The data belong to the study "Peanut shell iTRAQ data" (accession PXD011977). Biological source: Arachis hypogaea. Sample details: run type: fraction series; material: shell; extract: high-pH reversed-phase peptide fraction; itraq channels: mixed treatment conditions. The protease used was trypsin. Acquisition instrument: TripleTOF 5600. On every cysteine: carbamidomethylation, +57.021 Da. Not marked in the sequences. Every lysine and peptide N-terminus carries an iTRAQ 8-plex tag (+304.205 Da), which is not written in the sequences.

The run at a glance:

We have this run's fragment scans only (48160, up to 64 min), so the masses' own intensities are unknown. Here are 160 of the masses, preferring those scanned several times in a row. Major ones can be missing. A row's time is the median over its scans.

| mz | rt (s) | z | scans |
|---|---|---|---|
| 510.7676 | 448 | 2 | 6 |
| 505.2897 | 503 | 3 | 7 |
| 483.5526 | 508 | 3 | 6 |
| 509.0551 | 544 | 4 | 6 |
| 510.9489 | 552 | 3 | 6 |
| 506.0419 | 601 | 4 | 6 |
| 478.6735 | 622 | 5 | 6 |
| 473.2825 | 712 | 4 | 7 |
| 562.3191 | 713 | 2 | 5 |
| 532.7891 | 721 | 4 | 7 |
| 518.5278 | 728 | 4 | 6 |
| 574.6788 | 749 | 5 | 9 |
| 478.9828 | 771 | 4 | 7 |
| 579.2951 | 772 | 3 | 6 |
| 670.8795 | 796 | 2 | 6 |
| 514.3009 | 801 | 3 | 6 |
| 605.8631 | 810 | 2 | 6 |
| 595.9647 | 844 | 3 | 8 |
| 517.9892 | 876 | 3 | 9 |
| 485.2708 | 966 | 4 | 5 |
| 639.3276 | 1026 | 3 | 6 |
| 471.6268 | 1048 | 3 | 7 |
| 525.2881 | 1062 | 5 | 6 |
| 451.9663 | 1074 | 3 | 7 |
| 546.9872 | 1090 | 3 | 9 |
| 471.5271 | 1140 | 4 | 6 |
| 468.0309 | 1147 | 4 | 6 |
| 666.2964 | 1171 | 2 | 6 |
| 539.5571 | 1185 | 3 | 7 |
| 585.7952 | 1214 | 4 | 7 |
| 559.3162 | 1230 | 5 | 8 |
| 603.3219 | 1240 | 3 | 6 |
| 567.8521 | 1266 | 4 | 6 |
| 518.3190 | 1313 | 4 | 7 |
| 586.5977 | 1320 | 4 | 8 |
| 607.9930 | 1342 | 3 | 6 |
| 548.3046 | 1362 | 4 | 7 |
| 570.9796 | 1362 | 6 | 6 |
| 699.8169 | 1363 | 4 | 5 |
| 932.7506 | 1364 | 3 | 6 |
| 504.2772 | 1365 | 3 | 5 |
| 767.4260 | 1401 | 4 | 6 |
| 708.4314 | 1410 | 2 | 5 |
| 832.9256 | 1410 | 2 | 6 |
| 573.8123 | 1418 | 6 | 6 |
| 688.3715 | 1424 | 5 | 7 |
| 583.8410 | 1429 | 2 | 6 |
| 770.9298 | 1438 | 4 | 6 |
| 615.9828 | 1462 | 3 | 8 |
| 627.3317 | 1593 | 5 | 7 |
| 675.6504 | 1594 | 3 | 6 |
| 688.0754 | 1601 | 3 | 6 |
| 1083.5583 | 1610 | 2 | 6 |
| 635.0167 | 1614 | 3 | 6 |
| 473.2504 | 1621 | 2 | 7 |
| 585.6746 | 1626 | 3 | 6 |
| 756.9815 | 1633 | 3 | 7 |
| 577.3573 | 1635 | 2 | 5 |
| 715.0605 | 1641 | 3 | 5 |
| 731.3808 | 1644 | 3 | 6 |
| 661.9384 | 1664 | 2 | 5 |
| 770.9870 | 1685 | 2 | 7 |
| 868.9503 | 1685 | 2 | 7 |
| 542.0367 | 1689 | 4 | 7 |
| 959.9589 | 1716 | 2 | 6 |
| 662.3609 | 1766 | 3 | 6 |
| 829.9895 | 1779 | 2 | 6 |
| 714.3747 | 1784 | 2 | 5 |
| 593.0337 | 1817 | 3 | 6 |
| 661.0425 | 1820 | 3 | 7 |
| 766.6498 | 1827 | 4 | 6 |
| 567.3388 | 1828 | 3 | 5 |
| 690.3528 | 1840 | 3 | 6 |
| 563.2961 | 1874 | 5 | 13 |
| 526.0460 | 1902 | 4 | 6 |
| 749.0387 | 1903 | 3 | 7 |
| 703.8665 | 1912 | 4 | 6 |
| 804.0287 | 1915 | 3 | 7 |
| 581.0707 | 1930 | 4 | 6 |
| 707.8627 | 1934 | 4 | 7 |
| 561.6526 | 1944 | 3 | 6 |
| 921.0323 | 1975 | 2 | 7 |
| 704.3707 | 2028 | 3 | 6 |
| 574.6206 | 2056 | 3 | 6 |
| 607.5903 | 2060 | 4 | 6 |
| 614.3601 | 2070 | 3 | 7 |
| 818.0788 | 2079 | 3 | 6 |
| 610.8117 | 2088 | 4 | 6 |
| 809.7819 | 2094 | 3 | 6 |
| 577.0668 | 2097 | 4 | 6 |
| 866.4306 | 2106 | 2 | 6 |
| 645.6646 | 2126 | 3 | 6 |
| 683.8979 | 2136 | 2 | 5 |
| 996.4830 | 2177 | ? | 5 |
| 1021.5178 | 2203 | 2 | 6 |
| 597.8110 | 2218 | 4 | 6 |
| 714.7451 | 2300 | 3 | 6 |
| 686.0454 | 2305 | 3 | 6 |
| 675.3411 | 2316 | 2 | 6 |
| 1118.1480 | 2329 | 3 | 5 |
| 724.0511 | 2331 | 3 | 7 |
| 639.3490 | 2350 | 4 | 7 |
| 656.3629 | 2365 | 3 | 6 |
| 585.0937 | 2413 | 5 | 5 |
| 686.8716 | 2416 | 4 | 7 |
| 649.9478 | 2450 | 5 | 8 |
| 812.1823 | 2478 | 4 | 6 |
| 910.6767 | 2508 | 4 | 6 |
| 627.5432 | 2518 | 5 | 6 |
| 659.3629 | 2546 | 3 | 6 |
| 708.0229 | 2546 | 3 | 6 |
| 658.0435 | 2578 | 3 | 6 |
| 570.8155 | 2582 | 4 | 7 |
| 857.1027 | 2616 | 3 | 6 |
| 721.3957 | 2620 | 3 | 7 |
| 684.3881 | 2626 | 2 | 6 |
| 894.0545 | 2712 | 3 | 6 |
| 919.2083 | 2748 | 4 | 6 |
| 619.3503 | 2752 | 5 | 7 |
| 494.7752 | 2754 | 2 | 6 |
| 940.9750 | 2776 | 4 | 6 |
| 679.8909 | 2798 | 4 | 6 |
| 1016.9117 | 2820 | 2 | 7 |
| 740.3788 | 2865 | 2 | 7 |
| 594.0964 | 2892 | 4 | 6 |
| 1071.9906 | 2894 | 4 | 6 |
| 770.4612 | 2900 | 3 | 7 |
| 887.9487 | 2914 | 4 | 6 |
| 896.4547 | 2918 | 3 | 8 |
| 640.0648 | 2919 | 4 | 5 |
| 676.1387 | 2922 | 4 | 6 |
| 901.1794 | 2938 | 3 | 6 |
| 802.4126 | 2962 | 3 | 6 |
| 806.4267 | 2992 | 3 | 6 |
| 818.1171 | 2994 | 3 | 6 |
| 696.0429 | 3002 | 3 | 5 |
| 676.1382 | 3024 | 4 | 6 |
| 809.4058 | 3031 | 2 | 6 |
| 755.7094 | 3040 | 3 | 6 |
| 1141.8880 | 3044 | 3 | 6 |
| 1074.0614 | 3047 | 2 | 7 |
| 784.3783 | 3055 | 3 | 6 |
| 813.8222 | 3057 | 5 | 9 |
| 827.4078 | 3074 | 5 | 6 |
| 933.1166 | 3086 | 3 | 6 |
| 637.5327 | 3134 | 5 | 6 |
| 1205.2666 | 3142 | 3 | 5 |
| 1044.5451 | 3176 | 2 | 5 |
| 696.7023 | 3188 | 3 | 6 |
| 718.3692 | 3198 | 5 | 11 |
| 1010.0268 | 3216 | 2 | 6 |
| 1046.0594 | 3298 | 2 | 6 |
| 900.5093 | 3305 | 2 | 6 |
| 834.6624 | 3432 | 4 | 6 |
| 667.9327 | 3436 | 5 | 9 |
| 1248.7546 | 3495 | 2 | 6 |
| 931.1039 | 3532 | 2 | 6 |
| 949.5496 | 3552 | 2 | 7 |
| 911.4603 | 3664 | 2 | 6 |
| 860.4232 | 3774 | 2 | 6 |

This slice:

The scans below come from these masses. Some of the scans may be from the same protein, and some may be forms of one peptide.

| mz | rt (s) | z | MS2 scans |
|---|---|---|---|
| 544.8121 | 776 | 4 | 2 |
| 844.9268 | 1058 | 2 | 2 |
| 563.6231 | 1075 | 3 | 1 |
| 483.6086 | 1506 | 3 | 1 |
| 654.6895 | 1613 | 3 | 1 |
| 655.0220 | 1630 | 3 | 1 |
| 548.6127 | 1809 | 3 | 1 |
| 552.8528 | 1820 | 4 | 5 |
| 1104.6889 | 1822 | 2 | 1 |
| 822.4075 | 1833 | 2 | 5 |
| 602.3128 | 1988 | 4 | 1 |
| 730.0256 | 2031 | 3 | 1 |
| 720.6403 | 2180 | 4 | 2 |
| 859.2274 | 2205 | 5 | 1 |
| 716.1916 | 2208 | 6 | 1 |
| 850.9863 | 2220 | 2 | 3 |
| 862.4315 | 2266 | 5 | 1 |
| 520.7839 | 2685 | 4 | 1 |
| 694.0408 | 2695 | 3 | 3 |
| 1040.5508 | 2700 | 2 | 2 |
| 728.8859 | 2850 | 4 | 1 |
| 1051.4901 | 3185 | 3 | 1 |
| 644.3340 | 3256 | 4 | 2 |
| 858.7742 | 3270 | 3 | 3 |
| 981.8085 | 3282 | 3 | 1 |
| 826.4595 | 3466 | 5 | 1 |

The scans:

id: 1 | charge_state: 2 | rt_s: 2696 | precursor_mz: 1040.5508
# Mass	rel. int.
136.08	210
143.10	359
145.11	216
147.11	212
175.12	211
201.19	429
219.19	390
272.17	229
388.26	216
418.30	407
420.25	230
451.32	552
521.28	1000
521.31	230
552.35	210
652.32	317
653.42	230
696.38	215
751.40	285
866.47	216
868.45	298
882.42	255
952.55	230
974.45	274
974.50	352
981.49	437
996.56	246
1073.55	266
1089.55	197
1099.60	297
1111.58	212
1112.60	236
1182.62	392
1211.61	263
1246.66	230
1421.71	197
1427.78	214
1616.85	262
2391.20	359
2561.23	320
Ranking:
1. TN(deam)MVMVFGEITTK	confident
Protein: S-adenosylmethionine synthase (Ahy_B06g080772, A0A444YIX8)
Fragment matches:
mz,ion
451.32,y1
521.28,b2
652.32,b3
653.42,y3
751.40,b4
882.42,b5
952.55,y6
981.49,b6

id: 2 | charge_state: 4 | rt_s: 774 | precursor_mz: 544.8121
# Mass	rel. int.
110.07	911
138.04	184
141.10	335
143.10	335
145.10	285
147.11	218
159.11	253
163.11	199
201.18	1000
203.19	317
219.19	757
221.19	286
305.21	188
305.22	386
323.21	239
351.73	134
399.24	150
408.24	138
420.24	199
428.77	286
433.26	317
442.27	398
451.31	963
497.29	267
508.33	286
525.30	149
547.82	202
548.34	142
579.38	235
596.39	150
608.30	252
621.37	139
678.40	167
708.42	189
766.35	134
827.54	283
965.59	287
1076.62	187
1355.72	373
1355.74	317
Ranking:
1. QLRPGHTFNIEAGK	confident
Protein: Uncharacterized protein (Ahy_B08g094224, A0A444Y8H9)
Fragment matches:
mz,ion
110.07,Imm-H
305.21,tag ion
351.73,b3++
428.77,b5++
451.31,y1
497.29,b6++
508.33,y2
547.82,b7++
579.38,y3
708.42,y4
1076.62,b7-H2O
1355.74,b9

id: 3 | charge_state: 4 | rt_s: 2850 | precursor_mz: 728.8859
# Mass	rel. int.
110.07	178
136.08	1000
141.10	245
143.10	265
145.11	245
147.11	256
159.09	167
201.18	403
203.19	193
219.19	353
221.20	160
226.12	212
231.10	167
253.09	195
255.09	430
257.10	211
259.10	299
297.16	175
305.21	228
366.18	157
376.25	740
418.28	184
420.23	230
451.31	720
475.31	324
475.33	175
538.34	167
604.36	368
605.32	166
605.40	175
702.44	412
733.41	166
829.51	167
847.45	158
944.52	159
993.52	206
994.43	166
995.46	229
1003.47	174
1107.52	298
Ranking:
1. AVEEGGSSYNTLTELIDHLQK	probable
Protein: Glycosyltransferase (Ahy_B09g096031, A0A444XIE1)
Fragment matches:
mz,ion
136.08,Imm-Y
305.21,tag ion
376.25,b1
451.31,y1
475.31,b2
604.36,b3
733.41,b4
829.51,y4
847.45,b6
1003.47,b8-H2O

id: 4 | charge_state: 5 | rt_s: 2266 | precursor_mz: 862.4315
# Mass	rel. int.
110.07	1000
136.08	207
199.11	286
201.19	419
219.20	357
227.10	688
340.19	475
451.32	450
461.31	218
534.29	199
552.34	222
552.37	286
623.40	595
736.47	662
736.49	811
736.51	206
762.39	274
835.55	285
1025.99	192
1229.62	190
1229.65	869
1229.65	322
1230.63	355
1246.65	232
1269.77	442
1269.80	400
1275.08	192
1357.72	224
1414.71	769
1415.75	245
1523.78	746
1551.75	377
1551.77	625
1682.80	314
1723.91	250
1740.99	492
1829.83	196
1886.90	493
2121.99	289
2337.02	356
Ranking:
1. RPEEVGAGDQGHM(ox)FGYATDETPELMPLSHVLATK	possible
2. RPEEVGAGDQGHMFGYATDETPELM(ox)PLSHVLATK	unlikely
Protein: S-adenosylmethionine synthase (Ahy_B06g080772, A0A444YIX8), if the peptide is right
Fragment matches under the best match:
mz,ion
110.07,Imm-H
136.08,Imm-Y
340.19,internal-PEL
451.32,y1
461.31,b1
552.37,y2
623.40,y3
736.49,y4
835.55,y5
1230.63,y20-NH3++
1269.77,y9

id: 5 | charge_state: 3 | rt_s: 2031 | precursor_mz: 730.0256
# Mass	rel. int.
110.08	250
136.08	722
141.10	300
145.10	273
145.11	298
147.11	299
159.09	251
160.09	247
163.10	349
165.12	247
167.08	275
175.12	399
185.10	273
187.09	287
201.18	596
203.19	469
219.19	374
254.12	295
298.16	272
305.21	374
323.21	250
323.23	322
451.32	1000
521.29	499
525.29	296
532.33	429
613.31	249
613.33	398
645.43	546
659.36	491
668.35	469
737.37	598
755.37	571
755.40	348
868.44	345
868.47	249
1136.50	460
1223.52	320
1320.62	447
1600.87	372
Ranking:
1. SEFSIPSSYSADYFQR	probable
Protein: Protein COP1 SUPPRESSOR 2 (Ahy_A09g045076, A0A445BLH4)
Fragment matches:
mz,ion
175.12,y1
305.21,tag ion
521.29,b2
613.31,y4
668.35,b3
737.37,b4-H2O
755.40,b4
868.47,b5
1136.50,y9
1223.52,y10

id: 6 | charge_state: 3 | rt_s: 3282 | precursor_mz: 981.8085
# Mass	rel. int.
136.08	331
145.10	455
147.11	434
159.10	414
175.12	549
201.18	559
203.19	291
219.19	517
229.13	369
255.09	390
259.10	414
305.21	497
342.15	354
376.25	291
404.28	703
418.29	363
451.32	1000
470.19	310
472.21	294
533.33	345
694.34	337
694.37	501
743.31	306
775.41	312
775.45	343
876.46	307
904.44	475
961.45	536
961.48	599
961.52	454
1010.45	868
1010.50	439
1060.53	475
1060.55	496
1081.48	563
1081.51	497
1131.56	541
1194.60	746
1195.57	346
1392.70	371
Ranking:
1. VENQEGVANFDEILANSDAFMVAR	probable
Protein: Pyruvate kinase (Ahy_A04g020321, A0A445DHF2)
Fragment matches:
mz,ion
175.12,y1
229.13,y2-NH3
305.21,tag ion
404.28,b1
533.33,b2
694.37,y6
775.41,b4
961.48,b6
1010.45,y9
1060.55,b7
1081.51,y10
1194.60,y11
1392.70,b10

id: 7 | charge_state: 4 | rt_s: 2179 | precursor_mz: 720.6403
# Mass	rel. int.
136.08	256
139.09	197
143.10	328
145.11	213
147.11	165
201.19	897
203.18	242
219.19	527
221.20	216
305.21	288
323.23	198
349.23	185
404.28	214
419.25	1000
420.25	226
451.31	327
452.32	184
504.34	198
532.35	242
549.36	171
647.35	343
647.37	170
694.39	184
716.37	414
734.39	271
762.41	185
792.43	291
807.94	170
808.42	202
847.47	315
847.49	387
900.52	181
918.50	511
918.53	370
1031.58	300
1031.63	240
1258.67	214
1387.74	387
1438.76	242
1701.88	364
Ranking:
1. NIN(deam)SLALFSNIEVNPRPDEK	probable
2. N(deam)INSLALFSNIEVNPRPDEK	unlikely
Protein: Uncharacterized protein (Ahy_B08g094224, A0A444Y8H9)
Fragment matches under the best match:
mz,ion
419.25,b1
420.25,y8+++
504.34,a2
532.35,b2
647.37,b3
694.39,y9++
734.39,b4
792.43,y4
807.94,y11++
847.49,b5
900.52,b6-H2O
918.53,b6
1387.74,y9
1701.88,y12

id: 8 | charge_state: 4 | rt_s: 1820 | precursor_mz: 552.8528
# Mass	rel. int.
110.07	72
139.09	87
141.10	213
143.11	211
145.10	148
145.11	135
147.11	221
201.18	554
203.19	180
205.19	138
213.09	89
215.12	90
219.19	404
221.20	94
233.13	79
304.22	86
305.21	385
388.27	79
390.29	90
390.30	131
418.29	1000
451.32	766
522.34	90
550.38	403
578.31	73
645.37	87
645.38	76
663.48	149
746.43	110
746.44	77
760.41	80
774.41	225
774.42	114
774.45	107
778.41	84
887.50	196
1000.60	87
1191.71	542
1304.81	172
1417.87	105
Ranking:
1. IPDKEILQIVK	confident
Protein: S-adenosylmethionine synthase (Ahy_B06g080772, A0A444YIX8)
Fragment matches:
mz,ion
305.21,tag ion
390.30,a1
418.29,b1
451.32,y1
550.38,y2
645.38,internal-PDK
663.48,y3
887.50,internal-PDKEI
1191.71,b5
1304.81,b6
1417.87,b7

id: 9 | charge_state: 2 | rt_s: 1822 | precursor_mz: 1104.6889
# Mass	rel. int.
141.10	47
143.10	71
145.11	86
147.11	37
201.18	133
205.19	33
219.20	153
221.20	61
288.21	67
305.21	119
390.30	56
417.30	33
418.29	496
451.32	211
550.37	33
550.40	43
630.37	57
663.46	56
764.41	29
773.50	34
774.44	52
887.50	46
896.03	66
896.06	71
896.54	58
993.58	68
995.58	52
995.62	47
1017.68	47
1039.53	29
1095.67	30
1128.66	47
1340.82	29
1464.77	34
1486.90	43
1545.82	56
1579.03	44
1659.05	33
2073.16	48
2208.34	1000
The same neutral mass as scan 8, at another charge and at about the same time. The peaks in common include that scan's b1, y1 and y3.
Ranking:
1. IPDKEILQIVK	confident
Protein: S-adenosylmethionine synthase (Ahy_B06g080772, A0A444YIX8)
Fragment matches:
mz,ion
390.30,a1
418.29,b1
451.32,y1
630.37,b3
663.46,y3
896.06,y10++
1017.68,y6
1579.03,y8

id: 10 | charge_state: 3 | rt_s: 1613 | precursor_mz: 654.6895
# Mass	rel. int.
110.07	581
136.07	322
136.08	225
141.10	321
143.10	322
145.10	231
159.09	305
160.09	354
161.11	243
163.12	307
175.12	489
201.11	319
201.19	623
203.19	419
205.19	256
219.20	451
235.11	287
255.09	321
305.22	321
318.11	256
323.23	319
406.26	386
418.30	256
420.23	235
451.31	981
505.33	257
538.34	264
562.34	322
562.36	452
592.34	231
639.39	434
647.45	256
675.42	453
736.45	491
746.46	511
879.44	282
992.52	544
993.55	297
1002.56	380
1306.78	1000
Ranking:
1. TVGIAMDFSPTSK	confident
Protein: UspA domain-containing protein (Ahy_A07g032222, A0A445C6I5)
Fragment matches:
mz,ion
318.11,internal-AMD
406.26,b1
451.31,y1
505.33,b2
538.34,y2
562.34,b3
639.39,y3
675.42,b4
736.45,y4
746.46,b5
992.52,b7

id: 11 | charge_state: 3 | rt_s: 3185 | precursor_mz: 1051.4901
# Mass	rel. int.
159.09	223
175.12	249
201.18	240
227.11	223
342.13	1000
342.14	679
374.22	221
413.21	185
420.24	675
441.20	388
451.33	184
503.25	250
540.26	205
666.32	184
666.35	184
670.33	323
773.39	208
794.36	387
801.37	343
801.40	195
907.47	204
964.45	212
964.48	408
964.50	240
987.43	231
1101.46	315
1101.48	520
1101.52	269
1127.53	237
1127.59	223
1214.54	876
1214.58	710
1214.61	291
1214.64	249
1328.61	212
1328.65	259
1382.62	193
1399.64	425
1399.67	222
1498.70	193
Ranking:
1. N(deam)SYMWNLPEDVVANSYGLQYEQAR	confident
Protein: Arachin Ahy-3 (Q647H2)
Fragment matches:
mz,ion
159.09,Imm-W
175.12,y1
342.13,internal-PED
374.22,y3
420.24,b1
503.25,y4
540.26,internal-PEDVV
666.32,y5
670.33,b3
794.36,y6
801.37,b4
907.47,y7
964.48,y8
987.43,b5
1101.48,b6
1127.53,y9
1214.58,b7
1328.61,y11
1382.62,y12-NH3
1399.67,y12
1498.70,y13

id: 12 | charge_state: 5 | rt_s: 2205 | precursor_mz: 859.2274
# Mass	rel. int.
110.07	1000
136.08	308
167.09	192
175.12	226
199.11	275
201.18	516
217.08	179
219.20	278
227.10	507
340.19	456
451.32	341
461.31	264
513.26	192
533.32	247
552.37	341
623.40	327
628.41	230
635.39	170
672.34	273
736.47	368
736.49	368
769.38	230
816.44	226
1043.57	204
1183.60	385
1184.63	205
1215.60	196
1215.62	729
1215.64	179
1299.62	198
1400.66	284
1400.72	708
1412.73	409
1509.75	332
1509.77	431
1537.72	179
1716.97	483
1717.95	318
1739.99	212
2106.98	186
Ranking:
1. RPEEVGAGDQGHMFGYATDETPELMPLSHVLATK	probable
Protein: S-adenosylmethionine synthase (Ahy_B06g080772, A0A444YIX8)
Fragment matches:
mz,ion
110.07,Imm-H
136.08,Imm-Y
199.11,internal-TP
217.08,internal-TD
227.10,internal-PE
340.19,internal-PEL
451.32,y1
461.31,b1
513.26,b12+++
552.37,y2
623.40,y3
635.39,y9++
672.34,b10++
736.49,y4
769.38,b12++
816.44,b4
1043.57,b7
1215.62,b9
1400.72,b11
1739.99,y13
2106.98,b17

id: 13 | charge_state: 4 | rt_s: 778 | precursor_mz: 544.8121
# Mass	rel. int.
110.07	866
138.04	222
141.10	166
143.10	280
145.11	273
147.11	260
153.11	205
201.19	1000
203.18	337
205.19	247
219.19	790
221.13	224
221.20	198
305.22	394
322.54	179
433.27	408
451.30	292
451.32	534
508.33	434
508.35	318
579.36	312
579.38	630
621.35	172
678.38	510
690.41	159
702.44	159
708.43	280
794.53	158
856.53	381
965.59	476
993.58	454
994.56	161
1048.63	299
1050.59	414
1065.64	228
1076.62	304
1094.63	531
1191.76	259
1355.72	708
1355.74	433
Same precursor as scan 2 and at about the same time. Recurring here: that scan's b9, y1, y2, y3 and y4.
Ranking:
1. QLRPGHTFNIEAGK	confident
Protein: Uncharacterized protein (Ahy_B08g094224, A0A444Y8H9)
Fragment matches:
mz,ion
110.07,Imm-H
433.27,b1
451.32,y1
508.33,y2
579.38,y3
621.35,b8++
678.38,b9++
690.41,y4-H2O
708.43,y4
856.53,b5
965.59,a6
993.58,b6
1076.62,b7-H2O
1094.63,b7
1355.74,b9

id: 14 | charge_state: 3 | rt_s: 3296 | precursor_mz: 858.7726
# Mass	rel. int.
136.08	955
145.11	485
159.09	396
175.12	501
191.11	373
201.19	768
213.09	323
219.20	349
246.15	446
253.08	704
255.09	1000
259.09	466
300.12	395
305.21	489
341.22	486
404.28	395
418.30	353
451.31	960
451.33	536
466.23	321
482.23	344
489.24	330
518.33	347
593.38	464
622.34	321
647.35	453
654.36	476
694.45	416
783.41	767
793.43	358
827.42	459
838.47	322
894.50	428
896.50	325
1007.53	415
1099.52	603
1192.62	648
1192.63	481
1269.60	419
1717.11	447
Ranking:
1. NVFQVDQGLGIGSQFPFFNR	probable
Protein: Uncharacterized protein (Ahy_B08g094224, A0A444Y8H9)
Fragment matches:
mz,ion
175.12,y1
518.33,b2
827.42,y6
1007.53,b6
1099.52,y9
1192.62,b8

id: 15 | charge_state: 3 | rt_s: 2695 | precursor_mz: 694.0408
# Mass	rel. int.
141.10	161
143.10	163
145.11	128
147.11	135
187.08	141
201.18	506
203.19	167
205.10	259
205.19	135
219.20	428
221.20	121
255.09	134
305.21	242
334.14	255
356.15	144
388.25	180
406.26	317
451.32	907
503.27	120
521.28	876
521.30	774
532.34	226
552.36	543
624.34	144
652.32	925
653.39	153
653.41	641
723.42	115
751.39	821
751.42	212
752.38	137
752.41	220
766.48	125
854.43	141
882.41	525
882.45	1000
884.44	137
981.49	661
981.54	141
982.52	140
Same neutral mass as scan 1, in a different charge state and at about the same time. Shared peaks include that scan's b3, b4, b6, y1 and y3.
Ranking:
1. TN(deam)MVMVFGEITTK	confident
Protein: S-adenosylmethionine synthase (Ahy_B06g080772, A0A444YIX8)
Fragment matches:
mz,ion
305.21,tag ion
406.26,b1
451.32,y1
503.27,b2-H2O
521.30,b2
552.36,y2
624.34,a3
652.32,b3
653.41,y3
751.39,b4
882.45,b5
981.49,b6

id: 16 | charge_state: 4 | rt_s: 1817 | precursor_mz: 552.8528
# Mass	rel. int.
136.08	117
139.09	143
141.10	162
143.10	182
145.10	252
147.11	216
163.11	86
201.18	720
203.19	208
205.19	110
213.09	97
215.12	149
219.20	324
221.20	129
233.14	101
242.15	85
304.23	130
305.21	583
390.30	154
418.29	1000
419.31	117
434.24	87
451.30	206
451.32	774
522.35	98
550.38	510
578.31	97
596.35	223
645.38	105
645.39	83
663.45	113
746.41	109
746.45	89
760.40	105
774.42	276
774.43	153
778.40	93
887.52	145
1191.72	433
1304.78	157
The same precursor as scan 8 and at about the same time. The peaks in common include that scan's b1, b5, b6, y1 and y2.
Ranking:
1. IPDKEILQIVK	confident
Protein: S-adenosylmethionine synthase (Ahy_B06g080772, A0A444YIX8)
Fragment matches:
mz,ion
305.21,tag ion
390.30,a1
418.29,b1
451.32,y1
550.38,y2
596.35,b5++
645.38,internal-PDK
774.42,internal-PDKE
1191.72,b5
1304.78,b6

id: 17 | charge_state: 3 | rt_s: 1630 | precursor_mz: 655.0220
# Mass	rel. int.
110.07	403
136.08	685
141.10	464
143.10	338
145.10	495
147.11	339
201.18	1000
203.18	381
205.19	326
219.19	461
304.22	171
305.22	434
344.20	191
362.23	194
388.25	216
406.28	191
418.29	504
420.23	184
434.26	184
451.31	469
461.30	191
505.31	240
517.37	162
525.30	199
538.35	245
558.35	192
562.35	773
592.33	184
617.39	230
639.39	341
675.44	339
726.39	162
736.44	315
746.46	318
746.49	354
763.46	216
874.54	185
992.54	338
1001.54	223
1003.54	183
Ranking:
1. TVGIAMDFSPTSK selected as M+1	confident
Protein: UspA domain-containing protein (Ahy_A07g032222, A0A445C6I5)
Fragment matches:
mz,ion
451.31,y1
538.35,y2
562.35,b3
639.39,y3
675.44,b4
736.44,y4
746.46,b5
992.54,b7

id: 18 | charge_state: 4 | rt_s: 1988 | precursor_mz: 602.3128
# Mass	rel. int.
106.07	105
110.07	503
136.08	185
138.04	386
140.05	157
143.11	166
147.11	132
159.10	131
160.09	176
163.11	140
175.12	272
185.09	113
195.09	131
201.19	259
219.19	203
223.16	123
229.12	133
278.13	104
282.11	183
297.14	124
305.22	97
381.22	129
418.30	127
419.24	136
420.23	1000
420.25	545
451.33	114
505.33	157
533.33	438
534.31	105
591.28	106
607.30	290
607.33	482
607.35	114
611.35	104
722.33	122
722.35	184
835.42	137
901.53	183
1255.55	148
Ranking: no peptide assigned

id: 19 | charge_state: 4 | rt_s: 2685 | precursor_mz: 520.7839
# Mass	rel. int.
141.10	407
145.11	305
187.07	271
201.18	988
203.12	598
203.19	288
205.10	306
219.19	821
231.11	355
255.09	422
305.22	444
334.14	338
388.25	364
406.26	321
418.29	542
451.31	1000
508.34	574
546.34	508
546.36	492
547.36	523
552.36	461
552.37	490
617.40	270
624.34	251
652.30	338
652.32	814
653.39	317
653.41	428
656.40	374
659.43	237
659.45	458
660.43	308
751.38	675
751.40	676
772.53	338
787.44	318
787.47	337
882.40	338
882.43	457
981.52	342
Same neutral mass as scan 15, at another charge and at about the same time. The peaks in common include that scan's b1, b3, b4, b5, y1, y2 and y3.
Ranking:
1. TN(deam)MVMVFGEITTK	probable
Protein: S-adenosylmethionine synthase (Ahy_B06g080772, A0A444YIX8)
Fragment matches:
mz,ion
334.14,internal-FGE
406.26,b1
451.31,y1
552.37,y2
624.34,a3
652.32,b3
653.41,y3
751.40,b4
882.43,b5
981.52,b6

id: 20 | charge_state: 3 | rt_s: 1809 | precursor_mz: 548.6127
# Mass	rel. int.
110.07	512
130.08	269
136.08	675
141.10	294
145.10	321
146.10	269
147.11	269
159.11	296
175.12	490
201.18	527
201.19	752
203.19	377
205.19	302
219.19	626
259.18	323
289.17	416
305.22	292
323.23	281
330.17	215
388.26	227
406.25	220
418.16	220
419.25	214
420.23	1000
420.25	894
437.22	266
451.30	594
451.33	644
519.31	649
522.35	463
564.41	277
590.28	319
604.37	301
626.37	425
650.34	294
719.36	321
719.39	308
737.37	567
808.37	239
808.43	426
Ranking:
1. DVMSVAFSVDNR	confident
Protein: Uncharacterized protein (Ahy_B05g075272, A0A444Z0X7)
Fragment matches:
mz,ion
289.17,y2
420.23,b1
519.31,b2
590.28,y5
650.34,b3
719.36,b4-H2O
737.37,b4

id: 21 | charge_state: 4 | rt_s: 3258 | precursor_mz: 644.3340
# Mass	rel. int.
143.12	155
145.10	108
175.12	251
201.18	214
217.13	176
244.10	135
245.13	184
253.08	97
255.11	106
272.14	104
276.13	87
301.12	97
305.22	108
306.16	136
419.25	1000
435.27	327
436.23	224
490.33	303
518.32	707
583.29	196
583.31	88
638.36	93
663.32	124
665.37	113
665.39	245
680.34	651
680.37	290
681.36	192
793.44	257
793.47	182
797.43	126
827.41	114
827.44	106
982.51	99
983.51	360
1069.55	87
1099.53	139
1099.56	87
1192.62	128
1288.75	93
The same neutral mass as scan 14, in a different charge state. Shared peaks include that scan's b2, b8, y1, y6 and y9.
Ranking:
1. NVFQVDQGLGIGSQFPFFNR	confident
Protein: Uncharacterized protein (Ahy_B08g094224, A0A444Y8H9)
Fragment matches:
mz,ion
175.12,y1
272.14,y2-NH3
276.13,internal-FQ
419.25,b1
436.23,y3
490.33,a2
518.32,b2
583.29,y4
663.32,y5-NH3
665.39,b3
680.34,y5
793.47,b4
827.41,y6
1069.55,y19-H2O++
1099.53,y9
1192.62,b8

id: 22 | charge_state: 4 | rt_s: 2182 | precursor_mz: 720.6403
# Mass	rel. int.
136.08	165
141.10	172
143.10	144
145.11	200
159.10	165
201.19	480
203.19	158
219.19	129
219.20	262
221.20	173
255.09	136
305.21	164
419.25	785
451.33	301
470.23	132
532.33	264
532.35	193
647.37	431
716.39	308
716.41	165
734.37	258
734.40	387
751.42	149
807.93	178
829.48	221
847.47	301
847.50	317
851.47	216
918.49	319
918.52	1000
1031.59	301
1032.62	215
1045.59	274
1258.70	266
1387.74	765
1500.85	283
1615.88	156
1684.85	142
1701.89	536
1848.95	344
The same precursor as scan 7 and at about the same time. Recurring here: scan 7's b3, b4, b6, y9, y11++ and y12.
Ranking:
1. NIN(deam)SLALFSNIEVNPRPDEK	confident
Protein: Uncharacterized protein (Ahy_B08g094224, A0A444Y8H9)
Fragment matches:
mz,ion
305.21,tag ion
451.33,y1
532.33,b2
647.37,b3
716.39,parent-NH3++++
734.40,b4
807.93,y11++
829.48,b5-H2O
847.47,b5
851.47,y12++
918.52,b6
1031.59,b7
1045.59,y6
1258.70,y8
1387.74,y9
1500.85,y10
1684.85,y12-NH3
1701.89,y12
1848.95,y13

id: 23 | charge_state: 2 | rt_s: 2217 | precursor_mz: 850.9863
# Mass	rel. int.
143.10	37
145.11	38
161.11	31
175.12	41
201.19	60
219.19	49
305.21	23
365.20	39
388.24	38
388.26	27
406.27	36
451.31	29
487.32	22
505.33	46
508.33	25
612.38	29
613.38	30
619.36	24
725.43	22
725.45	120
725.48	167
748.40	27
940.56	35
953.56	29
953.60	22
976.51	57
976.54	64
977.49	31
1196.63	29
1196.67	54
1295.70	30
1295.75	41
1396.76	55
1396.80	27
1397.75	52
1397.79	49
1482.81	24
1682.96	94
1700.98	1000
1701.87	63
Ranking:
1. TVNELDLPILNR	confident
Protein: Arachin Ahy-3 (Q647H2)
Fragment matches:
mz,ion
487.32,b2-H2O
505.33,b2
612.38,y5
619.36,b3
725.48,y6
748.40,b4
976.54,b6
1196.67,y10
1295.75,y11
1700.98,parent

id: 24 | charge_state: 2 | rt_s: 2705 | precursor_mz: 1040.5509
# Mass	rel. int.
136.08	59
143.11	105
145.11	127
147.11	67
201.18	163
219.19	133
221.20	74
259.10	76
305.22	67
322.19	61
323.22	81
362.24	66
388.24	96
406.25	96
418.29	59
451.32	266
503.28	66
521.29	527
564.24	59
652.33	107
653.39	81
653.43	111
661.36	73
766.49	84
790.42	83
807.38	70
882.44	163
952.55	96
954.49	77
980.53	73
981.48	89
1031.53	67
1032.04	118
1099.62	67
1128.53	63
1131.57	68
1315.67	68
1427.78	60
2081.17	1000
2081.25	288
Same precursor as scan 1 and at about the same time. Shared peaks include that scan's b2, b3, b5, y1 and y6.
Ranking:
1. TN(deam)MVMVFGEITTK	confident
Protein: S-adenosylmethionine synthase (Ahy_B06g080772, A0A444YIX8)
Fragment matches:
mz,ion
406.25,b1
451.32,y1
503.28,b2-H2O
521.29,b2
652.33,b3
766.49,y4
882.44,b5
952.55,y6
1032.04,parent-NH3++
1099.62,y7

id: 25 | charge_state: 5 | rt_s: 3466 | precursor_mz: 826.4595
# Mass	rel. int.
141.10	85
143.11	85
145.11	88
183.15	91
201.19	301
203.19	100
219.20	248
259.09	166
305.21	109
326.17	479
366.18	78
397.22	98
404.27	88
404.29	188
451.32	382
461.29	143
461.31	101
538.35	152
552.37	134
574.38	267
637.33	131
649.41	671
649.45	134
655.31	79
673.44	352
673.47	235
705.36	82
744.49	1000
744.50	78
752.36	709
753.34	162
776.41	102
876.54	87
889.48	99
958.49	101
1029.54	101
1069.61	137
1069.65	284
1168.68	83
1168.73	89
Ranking:
1. VGLVAPIDVVVPPGNTGLDPSQTSFFQVLNIPTK	probable
Protein: 60S acidic ribosomal protein P0 (Ahy_B07g087898, A0A444YD77)
Fragment matches:
mz,ion
326.17,internal-PID
366.18,internal-PPGN
404.29,b1
451.32,y1
461.29,b2
552.37,y2
574.38,b3
649.41,y3
744.49,y4-H2O
744.50,b5
876.54,y5
1069.65,b8
1168.73,b9

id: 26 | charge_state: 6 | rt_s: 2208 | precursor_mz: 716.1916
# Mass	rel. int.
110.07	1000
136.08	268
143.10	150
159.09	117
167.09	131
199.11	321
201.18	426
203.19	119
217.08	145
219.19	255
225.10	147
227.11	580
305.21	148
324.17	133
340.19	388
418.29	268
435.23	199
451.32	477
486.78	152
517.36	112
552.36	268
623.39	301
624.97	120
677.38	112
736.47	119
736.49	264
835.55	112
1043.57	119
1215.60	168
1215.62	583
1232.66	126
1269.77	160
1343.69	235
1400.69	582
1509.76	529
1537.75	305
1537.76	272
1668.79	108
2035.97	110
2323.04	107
The same neutral mass as scan 12, in a different charge state and at about the same time. Shared peaks include scan 12's b7, b9, b11, y1, y2, y3 and y4.
Ranking:
1. RPEEVGAGDQGHMFGYATDETPELMPLSHVLATK	probable
Protein: S-adenosylmethionine synthase (Ahy_B06g080772, A0A444YIX8)
Fragment matches:
mz,ion
110.07,Imm-H
136.08,Imm-Y
305.21,tag ion
435.23,internal-PLSH
451.32,y1
486.78,b6++
552.36,y2
623.39,y3
624.97,b15+++
736.49,y4
835.55,y5
1043.57,b7
1215.62,b9
1269.77,y9
1343.69,b10
1400.69,b11
1509.76,a12
1537.76,b12
1668.79,b13
2035.97,b16
2323.04,b19

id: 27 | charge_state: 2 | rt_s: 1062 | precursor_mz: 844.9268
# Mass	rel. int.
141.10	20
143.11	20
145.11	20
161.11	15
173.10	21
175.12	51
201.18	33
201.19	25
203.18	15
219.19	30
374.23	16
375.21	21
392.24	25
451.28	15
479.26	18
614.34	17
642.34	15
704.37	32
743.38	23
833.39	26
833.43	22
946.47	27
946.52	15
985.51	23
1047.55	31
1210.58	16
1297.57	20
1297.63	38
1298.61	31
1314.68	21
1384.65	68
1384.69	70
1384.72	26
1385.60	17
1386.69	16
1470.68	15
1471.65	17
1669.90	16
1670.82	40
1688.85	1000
Ranking:
1. SSYTIETVEAER	confident
Protein: COP9 signalosome complex subunit 6 (Ahy_A05g021721, A0A444XBF1)
Fragment matches:
mz,ion
175.12,y1
392.24,b1
451.28,a2
614.34,a3
642.34,b3
704.37,y6
743.38,b4
833.39,y7
946.47,y8
985.51,b6
1210.58,y10
1297.63,y11
1314.68,b9

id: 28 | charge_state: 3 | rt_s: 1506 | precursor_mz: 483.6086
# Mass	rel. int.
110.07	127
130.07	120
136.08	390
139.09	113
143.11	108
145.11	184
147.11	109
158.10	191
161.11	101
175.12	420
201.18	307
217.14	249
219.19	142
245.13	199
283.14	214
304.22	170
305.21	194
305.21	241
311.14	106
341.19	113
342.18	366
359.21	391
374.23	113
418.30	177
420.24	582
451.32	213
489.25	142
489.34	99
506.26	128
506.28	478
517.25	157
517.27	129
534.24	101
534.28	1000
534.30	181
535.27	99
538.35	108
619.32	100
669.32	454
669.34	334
Ranking:
1. LAQVNMELAR	probable
Protein: Superoxide dismutase copper chaperone (Ahy_A01g002728, A0A445ER89)
Fragment matches:
mz,ion
175.12,y1
305.21,tag ion
418.30,b1
489.34,b2
619.32,y5

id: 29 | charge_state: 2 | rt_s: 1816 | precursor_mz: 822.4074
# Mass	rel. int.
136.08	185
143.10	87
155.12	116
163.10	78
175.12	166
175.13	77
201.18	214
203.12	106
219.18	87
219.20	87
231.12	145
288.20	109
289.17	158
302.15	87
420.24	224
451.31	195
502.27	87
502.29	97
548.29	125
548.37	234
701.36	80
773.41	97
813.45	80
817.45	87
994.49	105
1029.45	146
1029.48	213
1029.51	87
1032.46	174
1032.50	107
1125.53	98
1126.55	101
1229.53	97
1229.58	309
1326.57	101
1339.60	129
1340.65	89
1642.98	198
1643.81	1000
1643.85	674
Ranking:
1. DVMSVAFSVDNR	probable
Protein: Uncharacterized protein (Ahy_B05g075272, A0A444Z0X7)
Fragment matches:
mz,ion
175.12,y1
420.24,b1
994.49,y9
1125.53,y10

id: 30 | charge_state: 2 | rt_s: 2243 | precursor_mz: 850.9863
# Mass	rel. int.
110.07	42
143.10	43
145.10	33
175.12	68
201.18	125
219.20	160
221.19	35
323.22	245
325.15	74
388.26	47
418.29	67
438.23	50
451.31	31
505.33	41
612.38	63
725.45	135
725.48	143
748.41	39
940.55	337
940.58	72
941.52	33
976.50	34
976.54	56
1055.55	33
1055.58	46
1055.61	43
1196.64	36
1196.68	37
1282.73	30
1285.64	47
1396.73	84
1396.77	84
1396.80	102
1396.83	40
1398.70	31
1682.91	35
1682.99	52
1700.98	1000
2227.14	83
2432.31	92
The same precursor as scan 23 and at about the same time. The peaks in common include that scan's b2, b4, b6, y5, y6 and y10.
Ranking:
1. TVNELDLPILNR	probable
Protein: Arachin Ahy-3 (Q647H2)
Fragment matches:
mz,ion
175.12,y1
505.33,b2
612.38,y5
725.48,y6
748.41,b4
976.54,b6
1196.68,y10
1282.73,b9-NH3

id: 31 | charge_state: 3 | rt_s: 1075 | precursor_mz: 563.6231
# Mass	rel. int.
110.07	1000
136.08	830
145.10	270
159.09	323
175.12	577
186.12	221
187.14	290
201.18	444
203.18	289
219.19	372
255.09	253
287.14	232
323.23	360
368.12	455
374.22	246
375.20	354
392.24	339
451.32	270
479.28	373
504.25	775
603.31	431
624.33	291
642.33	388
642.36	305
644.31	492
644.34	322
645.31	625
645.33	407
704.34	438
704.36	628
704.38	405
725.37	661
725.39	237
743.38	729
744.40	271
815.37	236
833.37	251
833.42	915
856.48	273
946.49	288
The same neutral mass as scan 27, at another charge and at about the same time. Recurring here: scan 27's b1, b4, y1, y6 and y8.
Ranking:
1. SSYTIETVEAER	confident
Protein: COP9 signalosome complex subunit 6 (Ahy_A05g021721, A0A444XBF1)
Fragment matches:
mz,ion
136.08,Imm-Y
175.12,y1
287.14,y2-NH3
375.20,y3
392.24,b1
479.28,b2
504.25,y4
603.31,y5
624.33,b3-H2O
704.36,y6
725.37,b4-H2O
743.38,b4
815.37,y7-H2O
856.48,b5
946.49,y8

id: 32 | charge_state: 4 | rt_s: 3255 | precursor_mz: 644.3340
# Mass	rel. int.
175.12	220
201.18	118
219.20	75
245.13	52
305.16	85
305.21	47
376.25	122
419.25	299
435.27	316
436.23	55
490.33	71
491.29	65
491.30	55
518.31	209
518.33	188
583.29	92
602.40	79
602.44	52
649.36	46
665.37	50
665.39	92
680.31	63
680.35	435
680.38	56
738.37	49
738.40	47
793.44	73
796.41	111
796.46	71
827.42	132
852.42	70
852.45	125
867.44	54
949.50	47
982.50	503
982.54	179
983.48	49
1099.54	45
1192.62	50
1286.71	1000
Same precursor as scan 21 and at about the same time. The peaks in common include scan 21's b3, b8, y1, y3, y4, y5, y6 and y9.
Ranking:
1. NVFQVDQGLGIGSQFPFFNR	confident
Protein: Uncharacterized protein (Ahy_B08g094224, A0A444Y8H9)
Fragment matches:
mz,ion
175.12,y1
305.21,tag ion
419.25,b1
436.23,y3
490.33,a2
518.33,b2
583.29,y4
665.39,b3
680.35,y5
793.44,b4
827.42,y6
1099.54,y9
1192.62,b8

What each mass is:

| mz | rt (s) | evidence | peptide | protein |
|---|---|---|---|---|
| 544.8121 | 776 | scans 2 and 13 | QLRPGHTFNIEAGK | Uncharacterized protein (A0A444Y8H9) |
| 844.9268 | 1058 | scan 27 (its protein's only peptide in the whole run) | SSYTIETVEAER | COP9 signalosome complex subunit 6 (A0A444XBF1) (rests on one peptide) |
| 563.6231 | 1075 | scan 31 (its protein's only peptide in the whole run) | SSYTIETVEAER | COP9 signalosome complex subunit 6 (A0A444XBF1) (rests on one peptide) |
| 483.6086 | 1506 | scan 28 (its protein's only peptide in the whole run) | LAQVNMELAR | Superoxide dismutase copper chaperone (A0A445ER89) (rests on one peptide) |
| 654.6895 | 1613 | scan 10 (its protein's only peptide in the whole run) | TVGIAMDFSPTSK | UspA domain-containing protein (A0A445C6I5) (rests on one peptide) |
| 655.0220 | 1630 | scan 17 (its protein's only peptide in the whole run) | TVGIAMDFSPTSK selected as M+1 | UspA domain-containing protein (A0A445C6I5) (rests on one peptide) |
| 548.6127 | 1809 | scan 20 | DVMSVAFSVDNR | Uncharacterized protein (A0A444Z0X7) |
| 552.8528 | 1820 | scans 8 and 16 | IPDKEILQIVK | S-adenosylmethionine synthase (A0A444YIX8) |
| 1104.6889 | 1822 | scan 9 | IPDKEILQIVK | S-adenosylmethionine synthase (A0A444YIX8) |
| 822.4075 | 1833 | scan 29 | DVMSVAFSVDNR | Uncharacterized protein (A0A444Z0X7) |
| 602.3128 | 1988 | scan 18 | unassigned | - |
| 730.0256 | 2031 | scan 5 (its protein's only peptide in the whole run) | SEFSIPSSYSADYFQR | Protein COP1 SUPPRESSOR 2 (A0A445BLH4) (rests on one peptide) |
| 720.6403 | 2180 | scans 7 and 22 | NIN(deam)SLALFSNIEVNPRPDEK | Uncharacterized protein (A0A444Y8H9) |
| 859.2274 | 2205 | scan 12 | RPEEVGAGDQGHMFGYATDETPELMPLSHVLATK | S-adenosylmethionine synthase (A0A444YIX8) |
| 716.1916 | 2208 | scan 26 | RPEEVGAGDQGHMFGYATDETPELMPLSHVLATK | S-adenosylmethionine synthase (A0A444YIX8) |
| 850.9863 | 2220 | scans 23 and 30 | TVNELDLPILNR | Arachin Ahy-3 (Q647H2) |
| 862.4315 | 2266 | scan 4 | RPEEVGAGDQGHM(ox)FGYATDETPELMPLSHVLATK (only a guess) | S-adenosylmethionine synthase (A0A444YIX8), if the peptide is right |
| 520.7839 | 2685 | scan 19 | TN(deam)MVMVFGEITTK | S-adenosylmethionine synthase (A0A444YIX8) |
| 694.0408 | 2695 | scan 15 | TN(deam)MVMVFGEITTK | S-adenosylmethionine synthase (A0A444YIX8) |
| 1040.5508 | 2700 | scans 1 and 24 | TN(deam)MVMVFGEITTK | S-adenosylmethionine synthase (A0A444YIX8) |
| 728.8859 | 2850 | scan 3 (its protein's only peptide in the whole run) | AVEEGGSSYNTLTELIDHLQK | Glycosyltransferase (A0A444XIE1) (rests on one peptide) |
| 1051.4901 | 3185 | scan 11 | N(deam)SYMWNLPEDVVANSYGLQYEQAR | Arachin Ahy-3 (Q647H2) |
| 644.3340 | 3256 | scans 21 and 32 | NVFQVDQGLGIGSQFPFFNR | Uncharacterized protein (A0A444Y8H9) |
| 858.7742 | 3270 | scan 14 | NVFQVDQGLGIGSQFPFFNR | Uncharacterized protein (A0A444Y8H9) |
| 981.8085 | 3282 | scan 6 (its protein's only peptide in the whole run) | VENQEGVANFDEILANSDAFMVAR | Pyruvate kinase (A0A445DHF2) (rests on one peptide) |
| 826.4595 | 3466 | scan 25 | VGLVAPIDVVVPPGNTGLDPSQTSFFQVLNIPTK | 60S acidic ribosomal protein P0 (A0A444YD77) |

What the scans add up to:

- Scans 1, 8, 9, 12, 15, 16, 19, 24 and 26: 3 peptides of S-adenosylmethionine synthase (Ahy_B06g080772, A0A444YIX8). These scans cover residues 50-62, 116-149 and 330-340 of its 394 residues. Scan 4 may belong here too.
- Scans 2, 7, 13, 14, 21, 22 and 32: 3 peptides of Uncharacterized protein (Ahy_B08g094224, A0A444Y8H9). These scans cover residues 821-834, 839-858 and 1075-1094 of its 1308 residues.
- Scans 11, 23 and 30: 2 peptides of Arachin Ahy-3 (Q647H2). These scans cover residues 331-342 and 437-460 of its 484 residues.